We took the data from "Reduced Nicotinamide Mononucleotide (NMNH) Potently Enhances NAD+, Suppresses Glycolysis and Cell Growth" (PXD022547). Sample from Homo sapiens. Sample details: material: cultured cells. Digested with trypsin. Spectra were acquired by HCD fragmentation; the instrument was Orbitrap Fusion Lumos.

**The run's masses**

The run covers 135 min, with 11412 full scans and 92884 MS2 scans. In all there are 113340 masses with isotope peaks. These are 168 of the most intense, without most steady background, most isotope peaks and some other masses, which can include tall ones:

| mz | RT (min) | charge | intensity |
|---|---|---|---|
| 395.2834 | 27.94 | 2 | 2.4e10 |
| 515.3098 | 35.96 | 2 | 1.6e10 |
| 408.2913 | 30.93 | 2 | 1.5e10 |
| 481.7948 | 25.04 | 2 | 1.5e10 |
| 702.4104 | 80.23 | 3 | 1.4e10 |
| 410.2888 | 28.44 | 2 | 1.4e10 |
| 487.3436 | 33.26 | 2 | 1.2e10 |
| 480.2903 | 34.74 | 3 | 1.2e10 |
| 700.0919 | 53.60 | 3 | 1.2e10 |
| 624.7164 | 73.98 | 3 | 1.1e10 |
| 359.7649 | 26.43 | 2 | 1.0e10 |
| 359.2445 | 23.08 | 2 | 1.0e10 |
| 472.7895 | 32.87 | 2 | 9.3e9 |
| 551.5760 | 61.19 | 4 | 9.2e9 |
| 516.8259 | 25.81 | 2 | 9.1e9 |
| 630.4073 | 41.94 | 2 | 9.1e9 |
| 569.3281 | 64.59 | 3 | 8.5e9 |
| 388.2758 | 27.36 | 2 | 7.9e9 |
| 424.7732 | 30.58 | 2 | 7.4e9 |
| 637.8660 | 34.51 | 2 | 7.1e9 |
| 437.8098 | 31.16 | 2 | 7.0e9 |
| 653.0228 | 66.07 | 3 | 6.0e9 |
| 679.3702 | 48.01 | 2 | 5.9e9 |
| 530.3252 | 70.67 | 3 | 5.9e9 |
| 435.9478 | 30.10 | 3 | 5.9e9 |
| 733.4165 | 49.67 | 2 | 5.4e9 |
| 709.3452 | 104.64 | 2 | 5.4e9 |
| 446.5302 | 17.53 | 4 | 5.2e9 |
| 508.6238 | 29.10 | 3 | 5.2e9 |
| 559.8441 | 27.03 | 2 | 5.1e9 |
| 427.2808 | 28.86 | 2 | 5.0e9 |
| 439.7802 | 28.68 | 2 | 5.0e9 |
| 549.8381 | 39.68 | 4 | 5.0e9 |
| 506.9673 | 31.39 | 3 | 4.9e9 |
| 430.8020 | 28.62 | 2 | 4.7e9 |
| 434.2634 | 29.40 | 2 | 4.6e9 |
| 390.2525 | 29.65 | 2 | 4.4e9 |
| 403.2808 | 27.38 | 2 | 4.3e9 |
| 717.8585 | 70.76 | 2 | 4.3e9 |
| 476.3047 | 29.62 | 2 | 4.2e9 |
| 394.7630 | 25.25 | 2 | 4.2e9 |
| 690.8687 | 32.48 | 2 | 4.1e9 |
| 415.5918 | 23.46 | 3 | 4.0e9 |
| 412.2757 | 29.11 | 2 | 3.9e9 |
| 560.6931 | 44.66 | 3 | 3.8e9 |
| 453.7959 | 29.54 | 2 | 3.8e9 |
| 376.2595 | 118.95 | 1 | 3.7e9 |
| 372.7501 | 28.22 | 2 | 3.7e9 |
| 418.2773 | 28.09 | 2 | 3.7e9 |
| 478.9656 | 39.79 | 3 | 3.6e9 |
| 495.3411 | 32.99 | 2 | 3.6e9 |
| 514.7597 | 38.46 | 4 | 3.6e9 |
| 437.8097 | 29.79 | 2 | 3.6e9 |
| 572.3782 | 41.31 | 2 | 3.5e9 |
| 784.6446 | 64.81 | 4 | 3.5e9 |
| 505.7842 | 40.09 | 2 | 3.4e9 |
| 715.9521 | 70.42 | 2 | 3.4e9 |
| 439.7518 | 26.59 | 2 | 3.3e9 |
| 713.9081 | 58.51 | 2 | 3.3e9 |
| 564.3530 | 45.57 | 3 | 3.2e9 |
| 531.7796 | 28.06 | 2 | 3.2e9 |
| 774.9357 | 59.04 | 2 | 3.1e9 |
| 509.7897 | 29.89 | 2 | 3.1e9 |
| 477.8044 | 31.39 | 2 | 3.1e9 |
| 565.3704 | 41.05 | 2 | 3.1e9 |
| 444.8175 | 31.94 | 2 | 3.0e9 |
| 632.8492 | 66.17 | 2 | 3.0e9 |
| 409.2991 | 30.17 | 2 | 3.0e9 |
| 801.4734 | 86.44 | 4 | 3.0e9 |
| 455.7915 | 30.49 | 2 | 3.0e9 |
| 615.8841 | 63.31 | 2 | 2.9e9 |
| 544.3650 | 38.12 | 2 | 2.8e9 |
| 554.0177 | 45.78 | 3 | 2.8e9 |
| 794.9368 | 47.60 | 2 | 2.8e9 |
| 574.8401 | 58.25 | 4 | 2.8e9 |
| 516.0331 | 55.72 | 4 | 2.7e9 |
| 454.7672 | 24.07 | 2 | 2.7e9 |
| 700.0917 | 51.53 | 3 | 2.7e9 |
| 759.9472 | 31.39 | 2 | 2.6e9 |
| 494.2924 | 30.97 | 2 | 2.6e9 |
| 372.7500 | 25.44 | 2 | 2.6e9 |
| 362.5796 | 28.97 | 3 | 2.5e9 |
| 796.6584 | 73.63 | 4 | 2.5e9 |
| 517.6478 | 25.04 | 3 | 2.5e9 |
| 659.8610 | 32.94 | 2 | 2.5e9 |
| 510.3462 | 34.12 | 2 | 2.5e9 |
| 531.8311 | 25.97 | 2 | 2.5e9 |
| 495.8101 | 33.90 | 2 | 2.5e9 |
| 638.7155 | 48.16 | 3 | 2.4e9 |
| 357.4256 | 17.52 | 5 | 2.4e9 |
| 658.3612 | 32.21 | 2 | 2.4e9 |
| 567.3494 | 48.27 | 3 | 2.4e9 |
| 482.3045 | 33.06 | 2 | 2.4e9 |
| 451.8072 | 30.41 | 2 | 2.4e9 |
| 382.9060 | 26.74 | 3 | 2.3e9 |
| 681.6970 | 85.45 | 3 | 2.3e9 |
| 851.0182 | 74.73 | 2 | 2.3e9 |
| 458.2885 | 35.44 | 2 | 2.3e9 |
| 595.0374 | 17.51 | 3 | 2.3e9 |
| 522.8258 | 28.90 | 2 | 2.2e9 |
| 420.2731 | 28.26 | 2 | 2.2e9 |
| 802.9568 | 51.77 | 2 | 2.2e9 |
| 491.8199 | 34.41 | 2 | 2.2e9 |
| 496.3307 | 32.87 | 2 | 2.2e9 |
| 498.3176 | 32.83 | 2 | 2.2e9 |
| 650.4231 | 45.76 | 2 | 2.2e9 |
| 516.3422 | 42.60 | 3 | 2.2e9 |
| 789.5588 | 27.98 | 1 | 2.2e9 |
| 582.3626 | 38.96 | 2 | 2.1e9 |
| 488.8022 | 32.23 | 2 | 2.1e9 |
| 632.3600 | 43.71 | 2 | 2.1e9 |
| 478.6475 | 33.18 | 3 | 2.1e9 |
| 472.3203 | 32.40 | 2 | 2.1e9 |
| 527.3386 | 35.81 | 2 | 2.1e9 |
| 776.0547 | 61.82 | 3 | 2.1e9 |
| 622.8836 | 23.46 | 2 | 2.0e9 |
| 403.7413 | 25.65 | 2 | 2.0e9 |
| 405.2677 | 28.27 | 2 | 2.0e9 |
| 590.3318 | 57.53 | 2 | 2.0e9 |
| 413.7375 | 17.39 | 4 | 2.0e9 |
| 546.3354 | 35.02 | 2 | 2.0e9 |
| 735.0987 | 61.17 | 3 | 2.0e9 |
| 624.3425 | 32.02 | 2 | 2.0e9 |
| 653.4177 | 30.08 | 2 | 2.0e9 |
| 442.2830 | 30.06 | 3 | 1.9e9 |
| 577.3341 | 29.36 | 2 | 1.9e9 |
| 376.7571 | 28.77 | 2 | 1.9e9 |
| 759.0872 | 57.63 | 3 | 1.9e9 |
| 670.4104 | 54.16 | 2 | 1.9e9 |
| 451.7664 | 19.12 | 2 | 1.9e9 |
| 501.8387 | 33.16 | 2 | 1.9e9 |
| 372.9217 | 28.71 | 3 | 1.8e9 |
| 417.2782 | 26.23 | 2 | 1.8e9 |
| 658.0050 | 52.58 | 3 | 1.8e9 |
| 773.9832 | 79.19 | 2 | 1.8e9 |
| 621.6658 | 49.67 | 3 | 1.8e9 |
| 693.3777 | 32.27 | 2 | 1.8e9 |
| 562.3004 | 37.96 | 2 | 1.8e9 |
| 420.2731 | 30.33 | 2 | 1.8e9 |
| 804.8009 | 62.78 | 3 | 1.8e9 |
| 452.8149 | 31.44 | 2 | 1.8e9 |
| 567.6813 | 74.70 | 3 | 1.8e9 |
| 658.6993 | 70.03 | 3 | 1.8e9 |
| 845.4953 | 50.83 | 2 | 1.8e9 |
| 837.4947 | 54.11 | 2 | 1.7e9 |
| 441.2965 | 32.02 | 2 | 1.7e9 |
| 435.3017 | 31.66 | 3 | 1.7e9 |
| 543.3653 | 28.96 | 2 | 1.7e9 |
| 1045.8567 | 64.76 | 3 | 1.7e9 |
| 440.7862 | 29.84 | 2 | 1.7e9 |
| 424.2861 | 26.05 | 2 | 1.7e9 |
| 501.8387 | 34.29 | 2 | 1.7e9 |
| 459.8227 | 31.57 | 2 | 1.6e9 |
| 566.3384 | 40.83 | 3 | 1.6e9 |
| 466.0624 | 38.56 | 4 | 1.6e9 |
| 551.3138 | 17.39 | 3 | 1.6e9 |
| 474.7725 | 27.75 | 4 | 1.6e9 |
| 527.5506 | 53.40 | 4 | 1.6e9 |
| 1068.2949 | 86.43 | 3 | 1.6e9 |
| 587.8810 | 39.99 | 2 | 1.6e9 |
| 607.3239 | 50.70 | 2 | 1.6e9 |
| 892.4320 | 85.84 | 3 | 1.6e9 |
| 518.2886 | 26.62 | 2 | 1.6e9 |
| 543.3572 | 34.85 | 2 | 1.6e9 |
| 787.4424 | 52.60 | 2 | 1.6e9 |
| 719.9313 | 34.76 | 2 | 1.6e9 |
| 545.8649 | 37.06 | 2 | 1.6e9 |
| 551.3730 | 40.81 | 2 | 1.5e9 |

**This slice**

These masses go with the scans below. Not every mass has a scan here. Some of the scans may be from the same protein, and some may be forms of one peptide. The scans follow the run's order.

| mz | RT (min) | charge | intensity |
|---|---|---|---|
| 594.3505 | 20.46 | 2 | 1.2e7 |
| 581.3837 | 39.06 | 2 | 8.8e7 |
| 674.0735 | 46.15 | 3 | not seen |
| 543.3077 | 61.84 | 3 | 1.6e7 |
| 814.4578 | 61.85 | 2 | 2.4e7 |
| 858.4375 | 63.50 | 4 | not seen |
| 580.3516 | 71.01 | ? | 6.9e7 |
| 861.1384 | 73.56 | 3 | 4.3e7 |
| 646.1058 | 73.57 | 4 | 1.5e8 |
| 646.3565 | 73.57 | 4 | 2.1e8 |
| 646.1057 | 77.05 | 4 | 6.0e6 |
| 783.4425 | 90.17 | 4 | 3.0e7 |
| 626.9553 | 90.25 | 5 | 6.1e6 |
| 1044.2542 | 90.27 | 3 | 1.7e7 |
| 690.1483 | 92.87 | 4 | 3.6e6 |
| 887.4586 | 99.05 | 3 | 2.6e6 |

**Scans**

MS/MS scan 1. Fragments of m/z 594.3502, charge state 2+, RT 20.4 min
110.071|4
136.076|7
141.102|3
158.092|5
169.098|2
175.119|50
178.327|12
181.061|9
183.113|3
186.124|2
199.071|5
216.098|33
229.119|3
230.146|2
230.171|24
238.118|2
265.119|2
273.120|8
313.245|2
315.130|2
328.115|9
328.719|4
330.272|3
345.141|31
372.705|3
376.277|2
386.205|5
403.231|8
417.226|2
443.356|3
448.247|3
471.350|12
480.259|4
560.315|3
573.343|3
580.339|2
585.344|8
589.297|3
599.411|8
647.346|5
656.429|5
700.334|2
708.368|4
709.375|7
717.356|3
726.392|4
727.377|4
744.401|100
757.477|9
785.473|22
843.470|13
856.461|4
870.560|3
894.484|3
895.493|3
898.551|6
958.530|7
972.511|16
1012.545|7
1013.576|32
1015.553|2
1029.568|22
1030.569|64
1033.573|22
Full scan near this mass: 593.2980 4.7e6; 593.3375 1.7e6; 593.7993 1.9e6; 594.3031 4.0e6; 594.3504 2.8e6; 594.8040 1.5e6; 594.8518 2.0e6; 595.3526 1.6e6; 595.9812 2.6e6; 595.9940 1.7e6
Peptide: K[TMT6plex]LQGEIDR
Assignment confidence: low, 50%
Could also be: [TMT6plex]-KLQGEIDR [very low, 20%]
Same sequence; the site is what is uncertain.
Protein: CCR4-NOT transcription complex subunit 3 (CNOT3, O75175), if the peptide is right
Assignments (best match):
| m/z | ion |
|---|---|
| 175.119 | y1 |
| 403.231 | y3 |
| 589.297 | y5 |
| 717.356 | y6 |
| 471.350 | b2 |
| 599.411 | b3 |
| 656.429 | b4 |
| 328.719 | b4^2 |
| 785.473 | b5 |
| 898.551 | b6 |
| 1013.576 | b7 |
| 158.092 | y1-17 |
| 273.120 | y2-17 |
| 386.205 | y3-17 |
| 700.334 | y6-17 |
| 330.272 | a1 |
| 443.356 | a2 |
| 757.477 | a5 |
| 870.560 | a6 |
| 585.344 | precursor-18^2 |
| 315.130 | int QGE |
| 230.171 | cleaved tag |

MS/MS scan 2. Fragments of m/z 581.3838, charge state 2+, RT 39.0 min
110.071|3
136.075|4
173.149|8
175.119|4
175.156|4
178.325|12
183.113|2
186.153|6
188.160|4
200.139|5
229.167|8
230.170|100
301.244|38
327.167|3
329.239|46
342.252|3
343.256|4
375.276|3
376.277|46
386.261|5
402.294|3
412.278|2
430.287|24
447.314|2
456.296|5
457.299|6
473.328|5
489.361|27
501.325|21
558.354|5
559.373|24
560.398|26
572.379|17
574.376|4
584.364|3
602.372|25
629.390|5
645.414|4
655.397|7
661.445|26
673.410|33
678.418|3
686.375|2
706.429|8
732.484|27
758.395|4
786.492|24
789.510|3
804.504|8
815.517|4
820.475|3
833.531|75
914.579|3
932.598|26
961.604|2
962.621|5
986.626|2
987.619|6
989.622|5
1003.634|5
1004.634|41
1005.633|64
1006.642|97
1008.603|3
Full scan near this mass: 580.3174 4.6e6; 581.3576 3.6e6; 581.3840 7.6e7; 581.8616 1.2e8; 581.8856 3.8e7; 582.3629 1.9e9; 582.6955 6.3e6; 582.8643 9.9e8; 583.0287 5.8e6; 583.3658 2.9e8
Peptide: [TMT6plex]-VTATALK[TMT6plex]
Assignment confidence: very high, 99%
Could also be: none
Protein: Pre-rRNA-processing protein TSR2 homolog (TSR2, Q969E8)
Assignments:
| m/z | ion |
|---|---|
| 376.277 | y1 |
| 489.361 | y2 |
| 560.398 | y3 |
| 661.445 | y4 |
| 732.484 | y5 |
| 833.531 | y6 |
| 329.239 | b1 |
| 430.287 | b2 |
| 501.325 | b3 |
| 602.372 | b4 |
| 673.410 | b5 |
| 786.492 | b6 |
| 815.517 | y6-18 |
| 412.278 | b2-18 |
| 584.364 | b4-18 |
| 655.397 | b5-18 |
| 301.244 | a1 |
| 402.294 | a2 |
| 473.328 | a3 |
| 574.376 | a4 |
| 645.414 | a5 |
| 572.379 | precursor-18^2 |
| 230.170 | cleaved tag |

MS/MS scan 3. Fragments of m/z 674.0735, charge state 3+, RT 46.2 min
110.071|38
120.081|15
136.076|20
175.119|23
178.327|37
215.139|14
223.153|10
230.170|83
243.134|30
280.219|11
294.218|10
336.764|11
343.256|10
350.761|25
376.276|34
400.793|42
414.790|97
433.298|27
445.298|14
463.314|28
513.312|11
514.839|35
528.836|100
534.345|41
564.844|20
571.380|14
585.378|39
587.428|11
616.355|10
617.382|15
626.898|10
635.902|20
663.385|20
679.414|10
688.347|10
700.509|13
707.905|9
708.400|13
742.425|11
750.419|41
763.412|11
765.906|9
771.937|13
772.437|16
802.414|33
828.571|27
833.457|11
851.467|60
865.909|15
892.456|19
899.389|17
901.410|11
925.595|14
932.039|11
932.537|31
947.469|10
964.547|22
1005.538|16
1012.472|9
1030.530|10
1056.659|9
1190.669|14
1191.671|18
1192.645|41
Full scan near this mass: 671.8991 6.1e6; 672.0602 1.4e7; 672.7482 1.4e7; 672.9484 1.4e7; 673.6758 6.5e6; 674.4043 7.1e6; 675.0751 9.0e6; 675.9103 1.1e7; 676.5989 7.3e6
Peptide: [TMT6plex]-K[TMT6plex]LQPMITSETGK[TMT6plex]
Assignment confidence: very high, 99%
Could also be: none
Protein: Serum response factor (SRF, P11831)
Assignments:
| m/z | ion |
|---|---|
| 376.276 | y1 |
| 433.298 | y2 |
| 534.345 | y3 |
| 663.385 | y4 |
| 750.419 | y5 |
| 851.467 | y6 |
| 964.547 | y7 |
| 1192.645 | y9 |
| 587.428 | b1 |
| 294.218 | b1^2 |
| 700.509 | b2 |
| 350.761 | b2^2 |
| 828.571 | b3 |
| 414.790 | b3^2 |
| 463.314 | b4^2 |
| 1056.659 | b5 |
| 528.836 | b5^2 |
| 585.378 | b6^2 |
| 635.902 | b7^2 |
| 679.414 | b8^2 |
| 833.457 | y6-18 |
| 626.898 | b7-18^2 |
| 215.139 | int IT |
| 230.170 | cleaved tag |

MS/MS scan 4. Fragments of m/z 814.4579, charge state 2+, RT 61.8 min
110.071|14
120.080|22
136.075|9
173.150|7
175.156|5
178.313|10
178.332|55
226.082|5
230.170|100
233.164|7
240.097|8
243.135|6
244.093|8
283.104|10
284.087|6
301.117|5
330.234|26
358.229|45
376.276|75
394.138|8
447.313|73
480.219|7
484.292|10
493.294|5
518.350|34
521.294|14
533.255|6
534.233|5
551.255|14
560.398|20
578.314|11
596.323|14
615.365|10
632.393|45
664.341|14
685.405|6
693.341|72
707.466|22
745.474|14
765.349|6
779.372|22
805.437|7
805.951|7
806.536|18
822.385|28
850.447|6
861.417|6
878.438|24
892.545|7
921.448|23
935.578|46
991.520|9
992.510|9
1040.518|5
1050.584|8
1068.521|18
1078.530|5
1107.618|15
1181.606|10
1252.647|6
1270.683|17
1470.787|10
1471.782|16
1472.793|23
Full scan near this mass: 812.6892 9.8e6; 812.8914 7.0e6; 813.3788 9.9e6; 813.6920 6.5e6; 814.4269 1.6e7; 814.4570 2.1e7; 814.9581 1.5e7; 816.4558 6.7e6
Peptide: [TMT6plex]-QYGN[Deamidated]EVFLAK[TMT6plex]
Assignment confidence: very high, 99%
Could also be: none
Protein: T-complex protein 1 subunit theta (CCT8, P50990)
Assignments:
| m/z | ion |
|---|---|
| 376.276 | y1 |
| 447.313 | y2 |
| 560.398 | y3 |
| 707.466 | y4 |
| 806.536 | y5 |
| 935.578 | y6 |
| 1107.618 | y8 |
| 1270.683 | y9 |
| 358.229 | b1 |
| 521.294 | b2 |
| 578.314 | b3 |
| 693.341 | b4 |
| 822.385 | b5 |
| 921.448 | b6 |
| 1068.521 | b7 |
| 1181.606 | b8 |
| 1252.647 | b9 |
| 330.234 | a1 |
| 493.294 | a2 |
| 805.951 | precursor-17^2 |
| 120.080 | F immonium |
| 136.075 | Y immonium |
| 230.170 | cleaved tag |

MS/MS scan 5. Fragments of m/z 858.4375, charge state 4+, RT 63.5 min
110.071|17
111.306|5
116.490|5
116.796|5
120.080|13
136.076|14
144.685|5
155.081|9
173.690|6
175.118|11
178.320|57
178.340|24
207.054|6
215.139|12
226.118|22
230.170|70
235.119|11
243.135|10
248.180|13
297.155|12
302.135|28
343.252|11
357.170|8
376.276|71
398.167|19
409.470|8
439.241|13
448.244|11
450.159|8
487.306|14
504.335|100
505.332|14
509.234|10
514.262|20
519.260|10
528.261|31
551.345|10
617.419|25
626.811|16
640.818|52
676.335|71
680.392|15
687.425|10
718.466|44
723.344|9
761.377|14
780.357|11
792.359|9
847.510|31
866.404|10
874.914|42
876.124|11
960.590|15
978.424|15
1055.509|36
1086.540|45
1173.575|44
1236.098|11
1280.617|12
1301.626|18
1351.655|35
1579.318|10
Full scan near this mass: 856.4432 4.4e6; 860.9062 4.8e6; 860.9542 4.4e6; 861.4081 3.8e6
Peptide: [TMT6plex]-IAHENTC[Carbamidomethyl]PQAPQDGPPGAEEAALETLQK[TMT6plex]
Assignment confidence: very high, 99%
Could also be: none
Protein: Probable ATP-dependent RNA helicase DHX34 (DHX34, Q14147)
Assignments:
| m/z | ion |
|---|---|
| 376.276 | y1 |
| 504.335 | y2 |
| 617.419 | y3 |
| 718.466 | y4 |
| 847.510 | y5 |
| 960.590 | y6 |
| 343.252 | b1 |
| 551.345 | b3 |
| 680.392 | b4 |
| 448.244 | b6^2 |
| 1055.509 | b7 |
| 528.261 | b7^2 |
| 1280.617 | b9 |
| 640.818 | b9^2 |
| 1351.655 | b10 |
| 676.335 | b10^2 |
| 874.914 | b14^2 |
| 487.306 | y2-17 |
| 439.241 | b6-18^2 |
| 519.260 | b7-18^2 |
| 866.404 | b14-17^2 |
| 155.081 | int GP |
| 215.139 | int TL |
| 226.118 | int PQ |
| 243.135 | int LE |
| 297.155 | int PQA |
| 398.167 | int PQDG |
| 110.071 | H immonium |
| 230.170 | cleaved tag |

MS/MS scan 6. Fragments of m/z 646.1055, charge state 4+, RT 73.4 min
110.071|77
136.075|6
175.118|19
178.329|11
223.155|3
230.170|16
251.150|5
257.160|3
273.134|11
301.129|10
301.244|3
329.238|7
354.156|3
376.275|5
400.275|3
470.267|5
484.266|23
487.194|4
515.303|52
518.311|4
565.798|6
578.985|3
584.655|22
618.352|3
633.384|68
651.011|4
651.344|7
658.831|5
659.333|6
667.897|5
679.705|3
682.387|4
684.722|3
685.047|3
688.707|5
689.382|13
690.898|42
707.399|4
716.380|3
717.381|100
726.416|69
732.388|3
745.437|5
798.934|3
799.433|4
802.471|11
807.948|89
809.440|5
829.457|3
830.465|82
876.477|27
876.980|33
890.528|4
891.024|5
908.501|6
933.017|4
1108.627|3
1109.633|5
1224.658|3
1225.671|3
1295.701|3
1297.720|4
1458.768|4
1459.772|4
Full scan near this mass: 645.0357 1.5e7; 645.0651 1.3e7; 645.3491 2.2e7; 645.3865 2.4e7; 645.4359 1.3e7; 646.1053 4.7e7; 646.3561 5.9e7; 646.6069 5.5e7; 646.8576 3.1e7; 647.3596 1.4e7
Peptide: [TMT6plex]-VADMALHYAN[Deamidated]K[TMT6plex]YNIMLVR
Assignment confidence: very high, 99%
Could also be: none
Protein: T-complex protein 1 subunit theta (CCT8, P50990)
Assignments:
| m/z | ion |
|---|---|
| 175.118 | y1 |
| 518.311 | y4 |
| 745.437 | y6 |
| 908.501 | y7 |
| 633.384 | y8^2 |
| 690.898 | y9^2 |
| 726.416 | y10^2 |
| 807.948 | y11^2 |
| 876.477 | y12^2 |
| 584.655 | y12^3 |
| 933.017 | y13^2 |
| 329.238 | b1 |
| 400.275 | b2 |
| 515.303 | b3 |
| 717.381 | b5 |
| 830.465 | b6 |
| 484.266 | b7^2 |
| 565.798 | b8^2 |
| 658.831 | b10^2 |
| 651.011 | b13^3 |
| 688.707 | b14^3 |
| 732.388 | b15^3 |
| 257.160 | y2-17 |
| 682.387 | y9-17^2 |
| 799.433 | y11-17^2 |
| 301.244 | a1 |
| 689.382 | a5 |
| 802.471 | a6 |
| 223.155 | int LH-28 |
| 251.150 | int LH |
| 273.134 | int HY-28 |
| 301.129 | int HY |
| 487.194 | int HYAN[Deamidated] |
| 110.071 | H immonium |
| 136.075 | Y immonium |
| 230.170 | cleaved tag |
| 651.344 | b13^3 isotope |
| 659.333 | b10^2 isotope |
| 876.980 | y12^2 isotope |

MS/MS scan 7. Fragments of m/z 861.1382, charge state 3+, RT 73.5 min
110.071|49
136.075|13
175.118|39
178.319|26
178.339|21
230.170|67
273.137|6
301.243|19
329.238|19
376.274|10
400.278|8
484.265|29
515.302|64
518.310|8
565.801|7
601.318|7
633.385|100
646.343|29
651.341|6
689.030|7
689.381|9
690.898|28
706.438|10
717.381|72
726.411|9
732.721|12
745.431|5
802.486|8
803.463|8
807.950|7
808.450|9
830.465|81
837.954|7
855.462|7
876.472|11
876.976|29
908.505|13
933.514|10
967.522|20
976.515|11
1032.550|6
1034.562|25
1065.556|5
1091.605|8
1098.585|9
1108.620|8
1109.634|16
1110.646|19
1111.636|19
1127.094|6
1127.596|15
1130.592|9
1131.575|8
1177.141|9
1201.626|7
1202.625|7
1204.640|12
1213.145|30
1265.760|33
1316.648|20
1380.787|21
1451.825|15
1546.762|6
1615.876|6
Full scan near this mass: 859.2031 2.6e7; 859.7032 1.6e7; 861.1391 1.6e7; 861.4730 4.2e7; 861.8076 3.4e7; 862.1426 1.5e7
The same neutral mass as scan 6, at another charge and at about the same time. Recurring here: that scan's y4, y6, y7, y8^2, y9^2, y10^2, y11^2 and y12^2.
Peptide: [TMT6plex]-VADMALHYAN[Deamidated]K[TMT6plex]YNIMLVR
Assignment confidence: very high, 99%
Could also be: none
Protein: T-complex protein 1 subunit theta (CCT8, P50990)
Assignments:
| m/z | ion |
|---|---|
| 175.118 | y1 |
| 518.310 | y4 |
| 745.431 | y6 |
| 908.505 | y7 |
| 1265.760 | y8 |
| 633.385 | y8^2 |
| 1380.787 | y9 |
| 690.898 | y9^2 |
| 1451.825 | y10 |
| 726.411 | y10^2 |
| 807.950 | y11^2 |
| 876.472 | y12^2 |
| 1127.094 | y17^2 |
| 329.238 | b1 |
| 400.278 | b2 |
| 515.302 | b3 |
| 646.343 | b4 |
| 717.381 | b5 |
| 830.465 | b6 |
| 967.522 | b7 |
| 484.265 | b7^2 |
| 1130.592 | b8 |
| 565.801 | b8^2 |
| 1201.626 | b9 |
| 601.318 | b9^2 |
| 1316.648 | b10 |
| 1032.550 | b14^2 |
| 301.243 | a1 |
| 689.381 | a5 |
| 855.462 | precursor-17^3 |
| 110.071 | H immonium |
| 136.075 | Y immonium |
| 230.170 | cleaved tag |
| 808.450 | y11^2 isotope |
| 1127.596 | y17^2 isotope |
| 1202.625 | b9 isotope |

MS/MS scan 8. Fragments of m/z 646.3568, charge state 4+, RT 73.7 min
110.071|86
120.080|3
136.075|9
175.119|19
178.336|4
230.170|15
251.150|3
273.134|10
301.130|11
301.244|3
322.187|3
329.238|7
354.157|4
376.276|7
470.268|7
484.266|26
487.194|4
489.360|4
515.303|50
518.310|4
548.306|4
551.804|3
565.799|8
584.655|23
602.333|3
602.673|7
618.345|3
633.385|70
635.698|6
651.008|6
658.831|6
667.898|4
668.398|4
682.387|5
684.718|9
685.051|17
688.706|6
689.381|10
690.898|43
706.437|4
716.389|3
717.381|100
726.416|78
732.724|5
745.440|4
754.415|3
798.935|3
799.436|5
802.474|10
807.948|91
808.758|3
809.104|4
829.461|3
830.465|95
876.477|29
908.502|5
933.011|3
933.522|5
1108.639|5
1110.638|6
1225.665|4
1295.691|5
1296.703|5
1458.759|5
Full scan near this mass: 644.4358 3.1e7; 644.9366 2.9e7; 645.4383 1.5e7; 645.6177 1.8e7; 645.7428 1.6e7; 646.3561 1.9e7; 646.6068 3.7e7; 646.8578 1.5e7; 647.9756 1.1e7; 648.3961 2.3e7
Peptide: [TMT6plex]-VADMALHYAN[Deamidated]K[TMT6plex]YNIMLVR at M+1
Assignment confidence: high, 90%
Could also be: none
Protein: T-complex protein 1 subunit theta (CCT8, P50990)
Assignments:
| m/z | ion |
|---|---|
| 175.119 | y1 |
| 518.310 | y4 |
| 745.440 | y6 |
| 908.502 | y7 |
| 633.385 | y8^2 |
| 690.898 | y9^2 |
| 726.416 | y10^2 |
| 807.948 | y11^2 |
| 876.477 | y12^2 |
| 584.655 | y12^3 |
| 933.011 | y13^2 |
| 329.238 | b1 |
| 515.303 | b3 |
| 717.381 | b5 |
| 830.465 | b6 |
| 484.266 | b7^2 |
| 565.799 | b8^2 |
| 658.831 | b10^2 |
| 651.008 | b13^3 |
| 688.706 | b14^3 |
| 251.150 | y4-17^2 |
| 682.387 | y9-17^2 |
| 799.436 | y11-17^2 |
| 301.244 | a1 |
| 689.381 | a5 |
| 802.474 | a6 |
| 273.134 | int HY-28 |
| 301.130 | int HY |
| 322.187 | int ALH |
| 487.194 | int HYAN[Deamidated] |
| 110.071 | H immonium |
| 136.075 | Y immonium |
| 230.170 | cleaved tag |

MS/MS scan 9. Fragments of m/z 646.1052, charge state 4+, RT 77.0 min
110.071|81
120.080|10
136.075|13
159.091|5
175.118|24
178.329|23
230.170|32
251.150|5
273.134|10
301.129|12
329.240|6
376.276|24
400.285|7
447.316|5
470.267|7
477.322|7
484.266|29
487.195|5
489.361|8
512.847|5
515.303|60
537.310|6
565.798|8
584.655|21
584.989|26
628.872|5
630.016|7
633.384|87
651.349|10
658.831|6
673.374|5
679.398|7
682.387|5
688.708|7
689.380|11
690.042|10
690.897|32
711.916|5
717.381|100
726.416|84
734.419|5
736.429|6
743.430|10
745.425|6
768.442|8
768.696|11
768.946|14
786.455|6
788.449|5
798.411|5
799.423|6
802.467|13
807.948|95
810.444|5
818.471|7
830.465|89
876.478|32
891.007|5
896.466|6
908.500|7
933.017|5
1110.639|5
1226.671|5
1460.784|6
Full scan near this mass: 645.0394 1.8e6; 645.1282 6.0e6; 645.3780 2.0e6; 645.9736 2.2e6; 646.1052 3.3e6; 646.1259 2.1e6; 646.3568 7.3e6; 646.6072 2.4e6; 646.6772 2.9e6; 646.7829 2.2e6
Same neutral mass as scan 7, in a different charge state, but 3 min later. The peaks in common include scan 7's b8^2, y1, y7, y8^2, y9^2, y10^2, y11^2 and y12^2.
Peptide: [TMT6plex]-VADMALHYAN[Deamidated]K[TMT6plex]YNIMLVR
Assignment confidence: very high, 99%
Could also be: none
Protein: T-complex protein 1 subunit theta (CCT8, P50990)
Assignments:
| m/z | ion |
|---|---|
| 175.118 | y1 |
| 908.500 | y7 |
| 633.384 | y8^2 |
| 690.897 | y9^2 |
| 726.416 | y10^2 |
| 807.948 | y11^2 |
| 876.478 | y12^2 |
| 584.655 | y12^3 |
| 933.017 | y13^2 |
| 329.240 | b1 |
| 515.303 | b3 |
| 717.381 | b5 |
| 830.465 | b6 |
| 484.266 | b7^2 |
| 565.798 | b8^2 |
| 658.831 | b10^2 |
| 688.708 | b14^3 |
| 682.387 | y9-17^2 |
| 802.467 | a6 |
| 251.150 | int LH |
| 273.134 | int HY-28 |
| 301.129 | int HY |
| 487.195 | int HYAN[Deamidated] |
| 110.071 | H immonium |
| 136.075 | Y immonium |
| 230.170 | cleaved tag |
| 584.989 | y12^3 isotope |

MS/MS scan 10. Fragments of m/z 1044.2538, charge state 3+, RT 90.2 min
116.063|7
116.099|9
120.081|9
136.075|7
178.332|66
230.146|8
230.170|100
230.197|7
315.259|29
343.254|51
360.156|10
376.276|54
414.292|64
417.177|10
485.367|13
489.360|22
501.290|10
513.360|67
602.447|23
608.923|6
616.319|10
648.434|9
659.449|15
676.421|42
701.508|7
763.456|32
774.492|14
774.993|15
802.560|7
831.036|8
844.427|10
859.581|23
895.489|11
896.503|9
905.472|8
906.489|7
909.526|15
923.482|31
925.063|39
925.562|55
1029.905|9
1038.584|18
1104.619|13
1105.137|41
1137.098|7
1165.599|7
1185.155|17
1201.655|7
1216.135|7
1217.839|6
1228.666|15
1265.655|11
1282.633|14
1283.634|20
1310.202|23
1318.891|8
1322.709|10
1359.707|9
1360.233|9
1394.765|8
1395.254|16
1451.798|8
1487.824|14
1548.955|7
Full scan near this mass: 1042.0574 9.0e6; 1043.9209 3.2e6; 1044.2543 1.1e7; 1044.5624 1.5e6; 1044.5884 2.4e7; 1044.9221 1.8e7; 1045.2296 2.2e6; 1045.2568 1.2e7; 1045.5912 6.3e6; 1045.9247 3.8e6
Peptide: [TMT6plex]-IAVYSC[Carbamidomethyl]PFDGMITETK[TMT6plex]GTVLIK[TMT6plex]
Assignment confidence: very high, 99%
Could also be: none
Protein: T-complex protein 1 subunit theta (CCT8, P50990)
Assignments:
| m/z | ion |
|---|---|
| 376.276 | y1 |
| 489.360 | y2 |
| 602.447 | y3 |
| 701.508 | y4 |
| 802.560 | y5 |
| 859.581 | y6 |
| 608.923 | y7^2 |
| 659.449 | y8^2 |
| 774.492 | y10^2 |
| 831.036 | y11^2 |
| 925.063 | y13^2 |
| 906.489 | y20^3 |
| 1394.765 | y21^2 |
| 343.254 | b1 |
| 414.292 | b2 |
| 513.360 | b3 |
| 676.421 | b4 |
| 763.456 | b5 |
| 923.482 | b6 |
| 1282.633 | b9 |
| 905.472 | b6-18 |
| 315.259 | a1 |
| 485.367 | a3 |
| 895.489 | a6 |
| 1038.584 | precursor-17^3 |
| 360.156 | int PFD |
| 417.177 | int PFDG |
| 120.081 | F immonium |
| 136.075 | Y immonium |
| 230.170 | cleaved tag |
| 774.993 | y10^2 isotope |
| 925.562 | y13^2 isotope |
| 1283.634 | b9 isotope |

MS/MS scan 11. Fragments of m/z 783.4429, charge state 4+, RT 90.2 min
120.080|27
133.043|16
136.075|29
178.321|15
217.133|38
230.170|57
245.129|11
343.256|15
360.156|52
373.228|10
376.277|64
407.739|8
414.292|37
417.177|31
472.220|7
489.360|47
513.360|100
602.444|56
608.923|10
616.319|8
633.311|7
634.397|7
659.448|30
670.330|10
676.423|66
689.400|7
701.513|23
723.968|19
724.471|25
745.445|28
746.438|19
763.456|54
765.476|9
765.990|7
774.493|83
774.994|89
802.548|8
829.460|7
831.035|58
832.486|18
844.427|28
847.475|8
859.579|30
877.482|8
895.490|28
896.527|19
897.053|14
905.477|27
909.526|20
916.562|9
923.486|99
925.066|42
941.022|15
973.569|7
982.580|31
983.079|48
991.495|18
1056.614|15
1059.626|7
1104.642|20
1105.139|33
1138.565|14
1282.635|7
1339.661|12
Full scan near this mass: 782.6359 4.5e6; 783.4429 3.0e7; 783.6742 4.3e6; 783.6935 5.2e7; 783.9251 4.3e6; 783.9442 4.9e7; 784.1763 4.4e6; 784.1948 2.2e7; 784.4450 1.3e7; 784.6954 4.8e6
Same neutral mass as scan 10, at another charge and at about the same time. Recurring here: that scan's y3, y4, y6, y7^2, y8^2, y10^2, y11^2 and y13^2.
Peptide: [TMT6plex]-IAVYSC[Carbamidomethyl]PFDGMITETK[TMT6plex]GTVLIK[TMT6plex]
Assignment confidence: very high, 99%
Could also be: none
Protein: T-complex protein 1 subunit theta (CCT8, P50990)
Assignments:
| m/z | ion |
|---|---|
| 376.277 | y1 |
| 489.360 | y2 |
| 602.444 | y3 |
| 701.513 | y4 |
| 859.579 | y6 |
| 608.923 | y7^2 |
| 659.448 | y8^2 |
| 723.968 | y9^2 |
| 774.493 | y10^2 |
| 831.035 | y11^2 |
| 925.066 | y13^2 |
| 982.580 | y14^2 |
| 1104.642 | y16^2 |
| 343.256 | b1 |
| 414.292 | b2 |
| 513.360 | b3 |
| 676.423 | b4 |
| 763.456 | b5 |
| 923.486 | b6 |
| 1282.635 | b9 |
| 1339.661 | b10 |
| 973.569 | y14-18^2 |
| 745.445 | b5-18 |
| 905.477 | b6-18 |
| 895.490 | a6 |
| 217.133 | int PF-28 |
| 245.129 | int PF |
| 360.156 | int PFD |
| 417.177 | int PFDG |
| 689.400 | int TETK[TMT6plex] |
| 120.080 | F immonium |
| 133.043 | C(cam) immonium |
| 136.075 | Y immonium |
| 230.170 | cleaved tag |
| 724.471 | y9^2 isotope |
| 774.994 | y10^2 isotope |
| 983.079 | y14^2 isotope |
| 1105.139 | y16^2 isotope |

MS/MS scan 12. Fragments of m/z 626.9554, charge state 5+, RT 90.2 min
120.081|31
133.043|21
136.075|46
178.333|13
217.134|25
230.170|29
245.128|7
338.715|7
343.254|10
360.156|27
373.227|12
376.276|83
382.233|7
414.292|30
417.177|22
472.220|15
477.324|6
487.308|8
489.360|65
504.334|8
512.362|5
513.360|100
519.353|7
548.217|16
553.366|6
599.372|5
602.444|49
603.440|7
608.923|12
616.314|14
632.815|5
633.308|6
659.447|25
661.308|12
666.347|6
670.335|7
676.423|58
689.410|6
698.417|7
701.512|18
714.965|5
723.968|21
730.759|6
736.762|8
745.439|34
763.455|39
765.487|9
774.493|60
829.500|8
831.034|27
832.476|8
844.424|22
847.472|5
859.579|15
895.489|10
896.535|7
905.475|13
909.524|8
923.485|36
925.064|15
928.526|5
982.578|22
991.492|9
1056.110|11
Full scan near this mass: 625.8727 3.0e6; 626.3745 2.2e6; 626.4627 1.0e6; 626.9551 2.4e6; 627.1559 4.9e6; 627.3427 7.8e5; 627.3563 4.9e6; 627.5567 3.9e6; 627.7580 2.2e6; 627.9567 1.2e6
Same neutral mass as scan 10, in a different charge state and at about the same time. Shared peaks include that scan's y3, y4, y6, y7^2, y8^2, y10^2, y11^2 and y13^2.
Peptide: [TMT6plex]-IAVYSC[Carbamidomethyl]PFDGMITETK[TMT6plex]GTVLIK[TMT6plex]
Assignment confidence: very high, 99%
Could also be: none
Protein: T-complex protein 1 subunit theta (CCT8, P50990)
Assignments:
| m/z | ion |
|---|---|
| 376.276 | y1 |
| 489.360 | y2 |
| 602.444 | y3 |
| 701.512 | y4 |
| 859.579 | y6 |
| 608.923 | y7^2 |
| 659.447 | y8^2 |
| 723.968 | y9^2 |
| 774.493 | y10^2 |
| 831.034 | y11^2 |
| 925.064 | y13^2 |
| 982.578 | y14^2 |
| 1056.110 | y15^2 |
| 736.762 | y16^3 |
| 343.254 | b1 |
| 414.292 | b2 |
| 513.360 | b3 |
| 676.423 | b4 |
| 763.455 | b5 |
| 923.485 | b6 |
| 714.965 | y9-18^2 |
| 765.487 | y10-18^2 |
| 745.439 | b5-18 |
| 905.475 | b6-18 |
| 895.489 | a6 |
| 217.134 | int PF-28 |
| 245.128 | int PF |
| 360.156 | int PFD |
| 417.177 | int PFDG |
| 548.217 | int PFDGM |
| 120.081 | F immonium |
| 133.043 | C(cam) immonium |
| 136.075 | Y immonium |
| 230.170 | cleaved tag |

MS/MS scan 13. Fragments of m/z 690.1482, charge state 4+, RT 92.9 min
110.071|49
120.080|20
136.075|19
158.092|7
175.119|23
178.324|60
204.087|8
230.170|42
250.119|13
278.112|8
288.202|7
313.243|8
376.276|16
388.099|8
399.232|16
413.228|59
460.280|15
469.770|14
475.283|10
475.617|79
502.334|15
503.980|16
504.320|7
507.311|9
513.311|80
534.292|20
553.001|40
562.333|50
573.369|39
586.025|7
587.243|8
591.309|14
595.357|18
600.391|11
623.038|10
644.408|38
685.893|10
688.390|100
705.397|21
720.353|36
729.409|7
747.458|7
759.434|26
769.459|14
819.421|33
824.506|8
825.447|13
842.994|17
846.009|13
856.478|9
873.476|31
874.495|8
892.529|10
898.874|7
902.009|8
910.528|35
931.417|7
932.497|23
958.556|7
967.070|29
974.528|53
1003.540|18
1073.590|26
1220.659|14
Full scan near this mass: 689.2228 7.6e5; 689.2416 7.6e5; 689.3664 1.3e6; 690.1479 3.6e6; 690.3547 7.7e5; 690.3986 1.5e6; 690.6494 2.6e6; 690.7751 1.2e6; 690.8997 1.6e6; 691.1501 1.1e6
Peptide: [TMT6plex]-MVIN[Deamidated]HLEK[TMT6plex]LFVTNDAATILR
Assignment confidence: very high, 98%
Could also be: none
Protein: T-complex protein 1 subunit theta (CCT8, P50990)
Assignments:
| m/z | ion |
|---|---|
| 175.119 | y1 |
| 288.202 | y2 |
| 502.334 | y4 |
| 644.408 | y6 |
| 759.434 | y7 |
| 873.476 | y8 |
| 974.528 | y9 |
| 1073.590 | y10 |
| 1220.659 | y11 |
| 846.009 | y13^2 |
| 910.528 | y14^2 |
| 967.070 | y15^2 |
| 460.280 | b2 |
| 573.369 | b3 |
| 688.390 | b4 |
| 825.447 | b5 |
| 413.228 | b5^2 |
| 469.770 | b6^2 |
| 534.292 | b7^2 |
| 475.617 | b8^3 |
| 769.459 | b9^2 |
| 513.311 | b9^3 |
| 842.994 | b10^2 |
| 562.333 | b10^3 |
| 892.529 | b11^2 |
| 595.357 | b11^3 |
| 705.397 | b14^3 |
| 158.092 | y1-17 |
| 902.009 | y14-17^2 |
| 958.556 | y15-17^2 |
| 685.893 | precursor-17^4 |
| 600.391 | int LEK[TMT6plex] |
| 747.458 | int EK[TMT6plex]LF |
| 110.071 | H immonium |
| 120.080 | F immonium |
| 230.170 | cleaved tag |

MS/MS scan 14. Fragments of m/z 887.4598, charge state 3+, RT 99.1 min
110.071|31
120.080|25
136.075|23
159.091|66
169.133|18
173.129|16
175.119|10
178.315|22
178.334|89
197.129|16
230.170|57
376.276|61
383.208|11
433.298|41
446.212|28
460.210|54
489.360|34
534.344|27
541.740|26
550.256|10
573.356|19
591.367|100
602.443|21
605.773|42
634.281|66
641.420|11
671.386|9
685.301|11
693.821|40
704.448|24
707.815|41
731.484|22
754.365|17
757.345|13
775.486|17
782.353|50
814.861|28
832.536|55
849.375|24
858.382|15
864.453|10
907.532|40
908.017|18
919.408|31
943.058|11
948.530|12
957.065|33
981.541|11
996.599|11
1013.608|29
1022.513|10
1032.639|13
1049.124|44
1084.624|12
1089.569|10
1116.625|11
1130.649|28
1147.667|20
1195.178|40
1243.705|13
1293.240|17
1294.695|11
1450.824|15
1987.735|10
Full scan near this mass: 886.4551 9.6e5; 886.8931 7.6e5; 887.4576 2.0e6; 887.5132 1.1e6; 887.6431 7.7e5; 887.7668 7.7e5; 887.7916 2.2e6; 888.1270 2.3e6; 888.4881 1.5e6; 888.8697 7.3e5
Peptide: [TMT6plex]-MC[Carbamidomethyl]NFHYQGFVDSITELLK[TMT6plex]
Assignment confidence: very high, 99%
Could also be: none
Protein: Exocyst complex component 6B (EXOC6B, Q9Y2D4)
Assignments:
| m/z | ion |
|---|---|
| 376.276 | y1 |
| 489.360 | y2 |
| 602.443 | y3 |
| 731.484 | y4 |
| 832.536 | y5 |
| 1032.639 | y7 |
| 1147.667 | y8 |
| 1450.824 | y11 |
| 782.353 | b4 |
| 919.408 | b5 |
| 460.210 | b5^2 |
| 541.740 | b6^2 |
| 605.773 | b7^2 |
| 634.281 | b8^2 |
| 707.815 | b9^2 |
| 757.345 | b10^2 |
| 814.861 | b11^2 |
| 858.382 | b12^2 |
| 1130.649 | y8-17 |
| 849.375 | b12-18^2 |
| 110.071 | H immonium |
| 120.080 | F immonium |
| 136.075 | Y immonium |
| 230.170 | cleaved tag |

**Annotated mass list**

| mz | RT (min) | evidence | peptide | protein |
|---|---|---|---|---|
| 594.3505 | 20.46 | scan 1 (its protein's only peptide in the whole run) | K[TMT6plex]LQGEIDR (uncertain) | CNOT3, if the peptide is right (rests on one peptide) |
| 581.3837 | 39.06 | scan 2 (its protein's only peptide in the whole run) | [TMT6plex]-VTATALK[TMT6plex] | TSR2 (rests on one peptide) |
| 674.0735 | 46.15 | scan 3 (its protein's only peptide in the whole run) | [TMT6plex]-K[TMT6plex]LQPMITSETGK[TMT6plex] | SRF (rests on one peptide) |
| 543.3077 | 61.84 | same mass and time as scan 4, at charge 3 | [TMT6plex]-QYGN[Deamidated]EVFLAK[TMT6plex] | CCT8 |
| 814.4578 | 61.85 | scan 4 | [TMT6plex]-QYGN[Deamidated]EVFLAK[TMT6plex] | CCT8 |
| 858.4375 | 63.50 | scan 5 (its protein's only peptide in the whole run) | [TMT6plex]-IAHENTC[Carbamidomethyl]PQAPQDGPPGAEEAALETLQK[TMT6plex] | DHX34 (rests on one peptide) |
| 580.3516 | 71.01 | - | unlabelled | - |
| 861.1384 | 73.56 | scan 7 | [TMT6plex]-VADMALHYAN[Deamidated]K[TMT6plex]YNIMLVR | CCT8 |
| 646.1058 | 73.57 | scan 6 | [TMT6plex]-VADMALHYAN[Deamidated]K[TMT6plex]YNIMLVR | CCT8 |
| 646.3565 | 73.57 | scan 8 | [TMT6plex]-VADMALHYAN[Deamidated]K[TMT6plex]YNIMLVR at M+1 | CCT8 |
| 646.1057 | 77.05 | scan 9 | [TMT6plex]-VADMALHYAN[Deamidated]K[TMT6plex]YNIMLVR | CCT8 |
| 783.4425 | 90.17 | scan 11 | [TMT6plex]-IAVYSC[Carbamidomethyl]PFDGMITETK[TMT6plex]GTVLIK[TMT6plex] | CCT8 |
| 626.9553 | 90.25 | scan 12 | [TMT6plex]-IAVYSC[Carbamidomethyl]PFDGMITETK[TMT6plex]GTVLIK[TMT6plex] | CCT8 |
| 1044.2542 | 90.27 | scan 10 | [TMT6plex]-IAVYSC[Carbamidomethyl]PFDGMITETK[TMT6plex]GTVLIK[TMT6plex] | CCT8 |
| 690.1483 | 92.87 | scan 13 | [TMT6plex]-MVIN[Deamidated]HLEK[TMT6plex]LFVTNDAATILR | CCT8 |
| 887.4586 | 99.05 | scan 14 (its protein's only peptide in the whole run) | [TMT6plex]-MC[Carbamidomethyl]NFHYQGFVDSITELLK[TMT6plex] | EXOC6B (rests on one peptide) |

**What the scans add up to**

- Scans 4, 6, 7, 8, 9, 10, 11, 12 and 13: 4 peptides of T-complex protein 1 subunit theta (CCT8, P50990). These scans cover residues 55-74, 172-181, 239-260 and 297-314 of its 548 residues.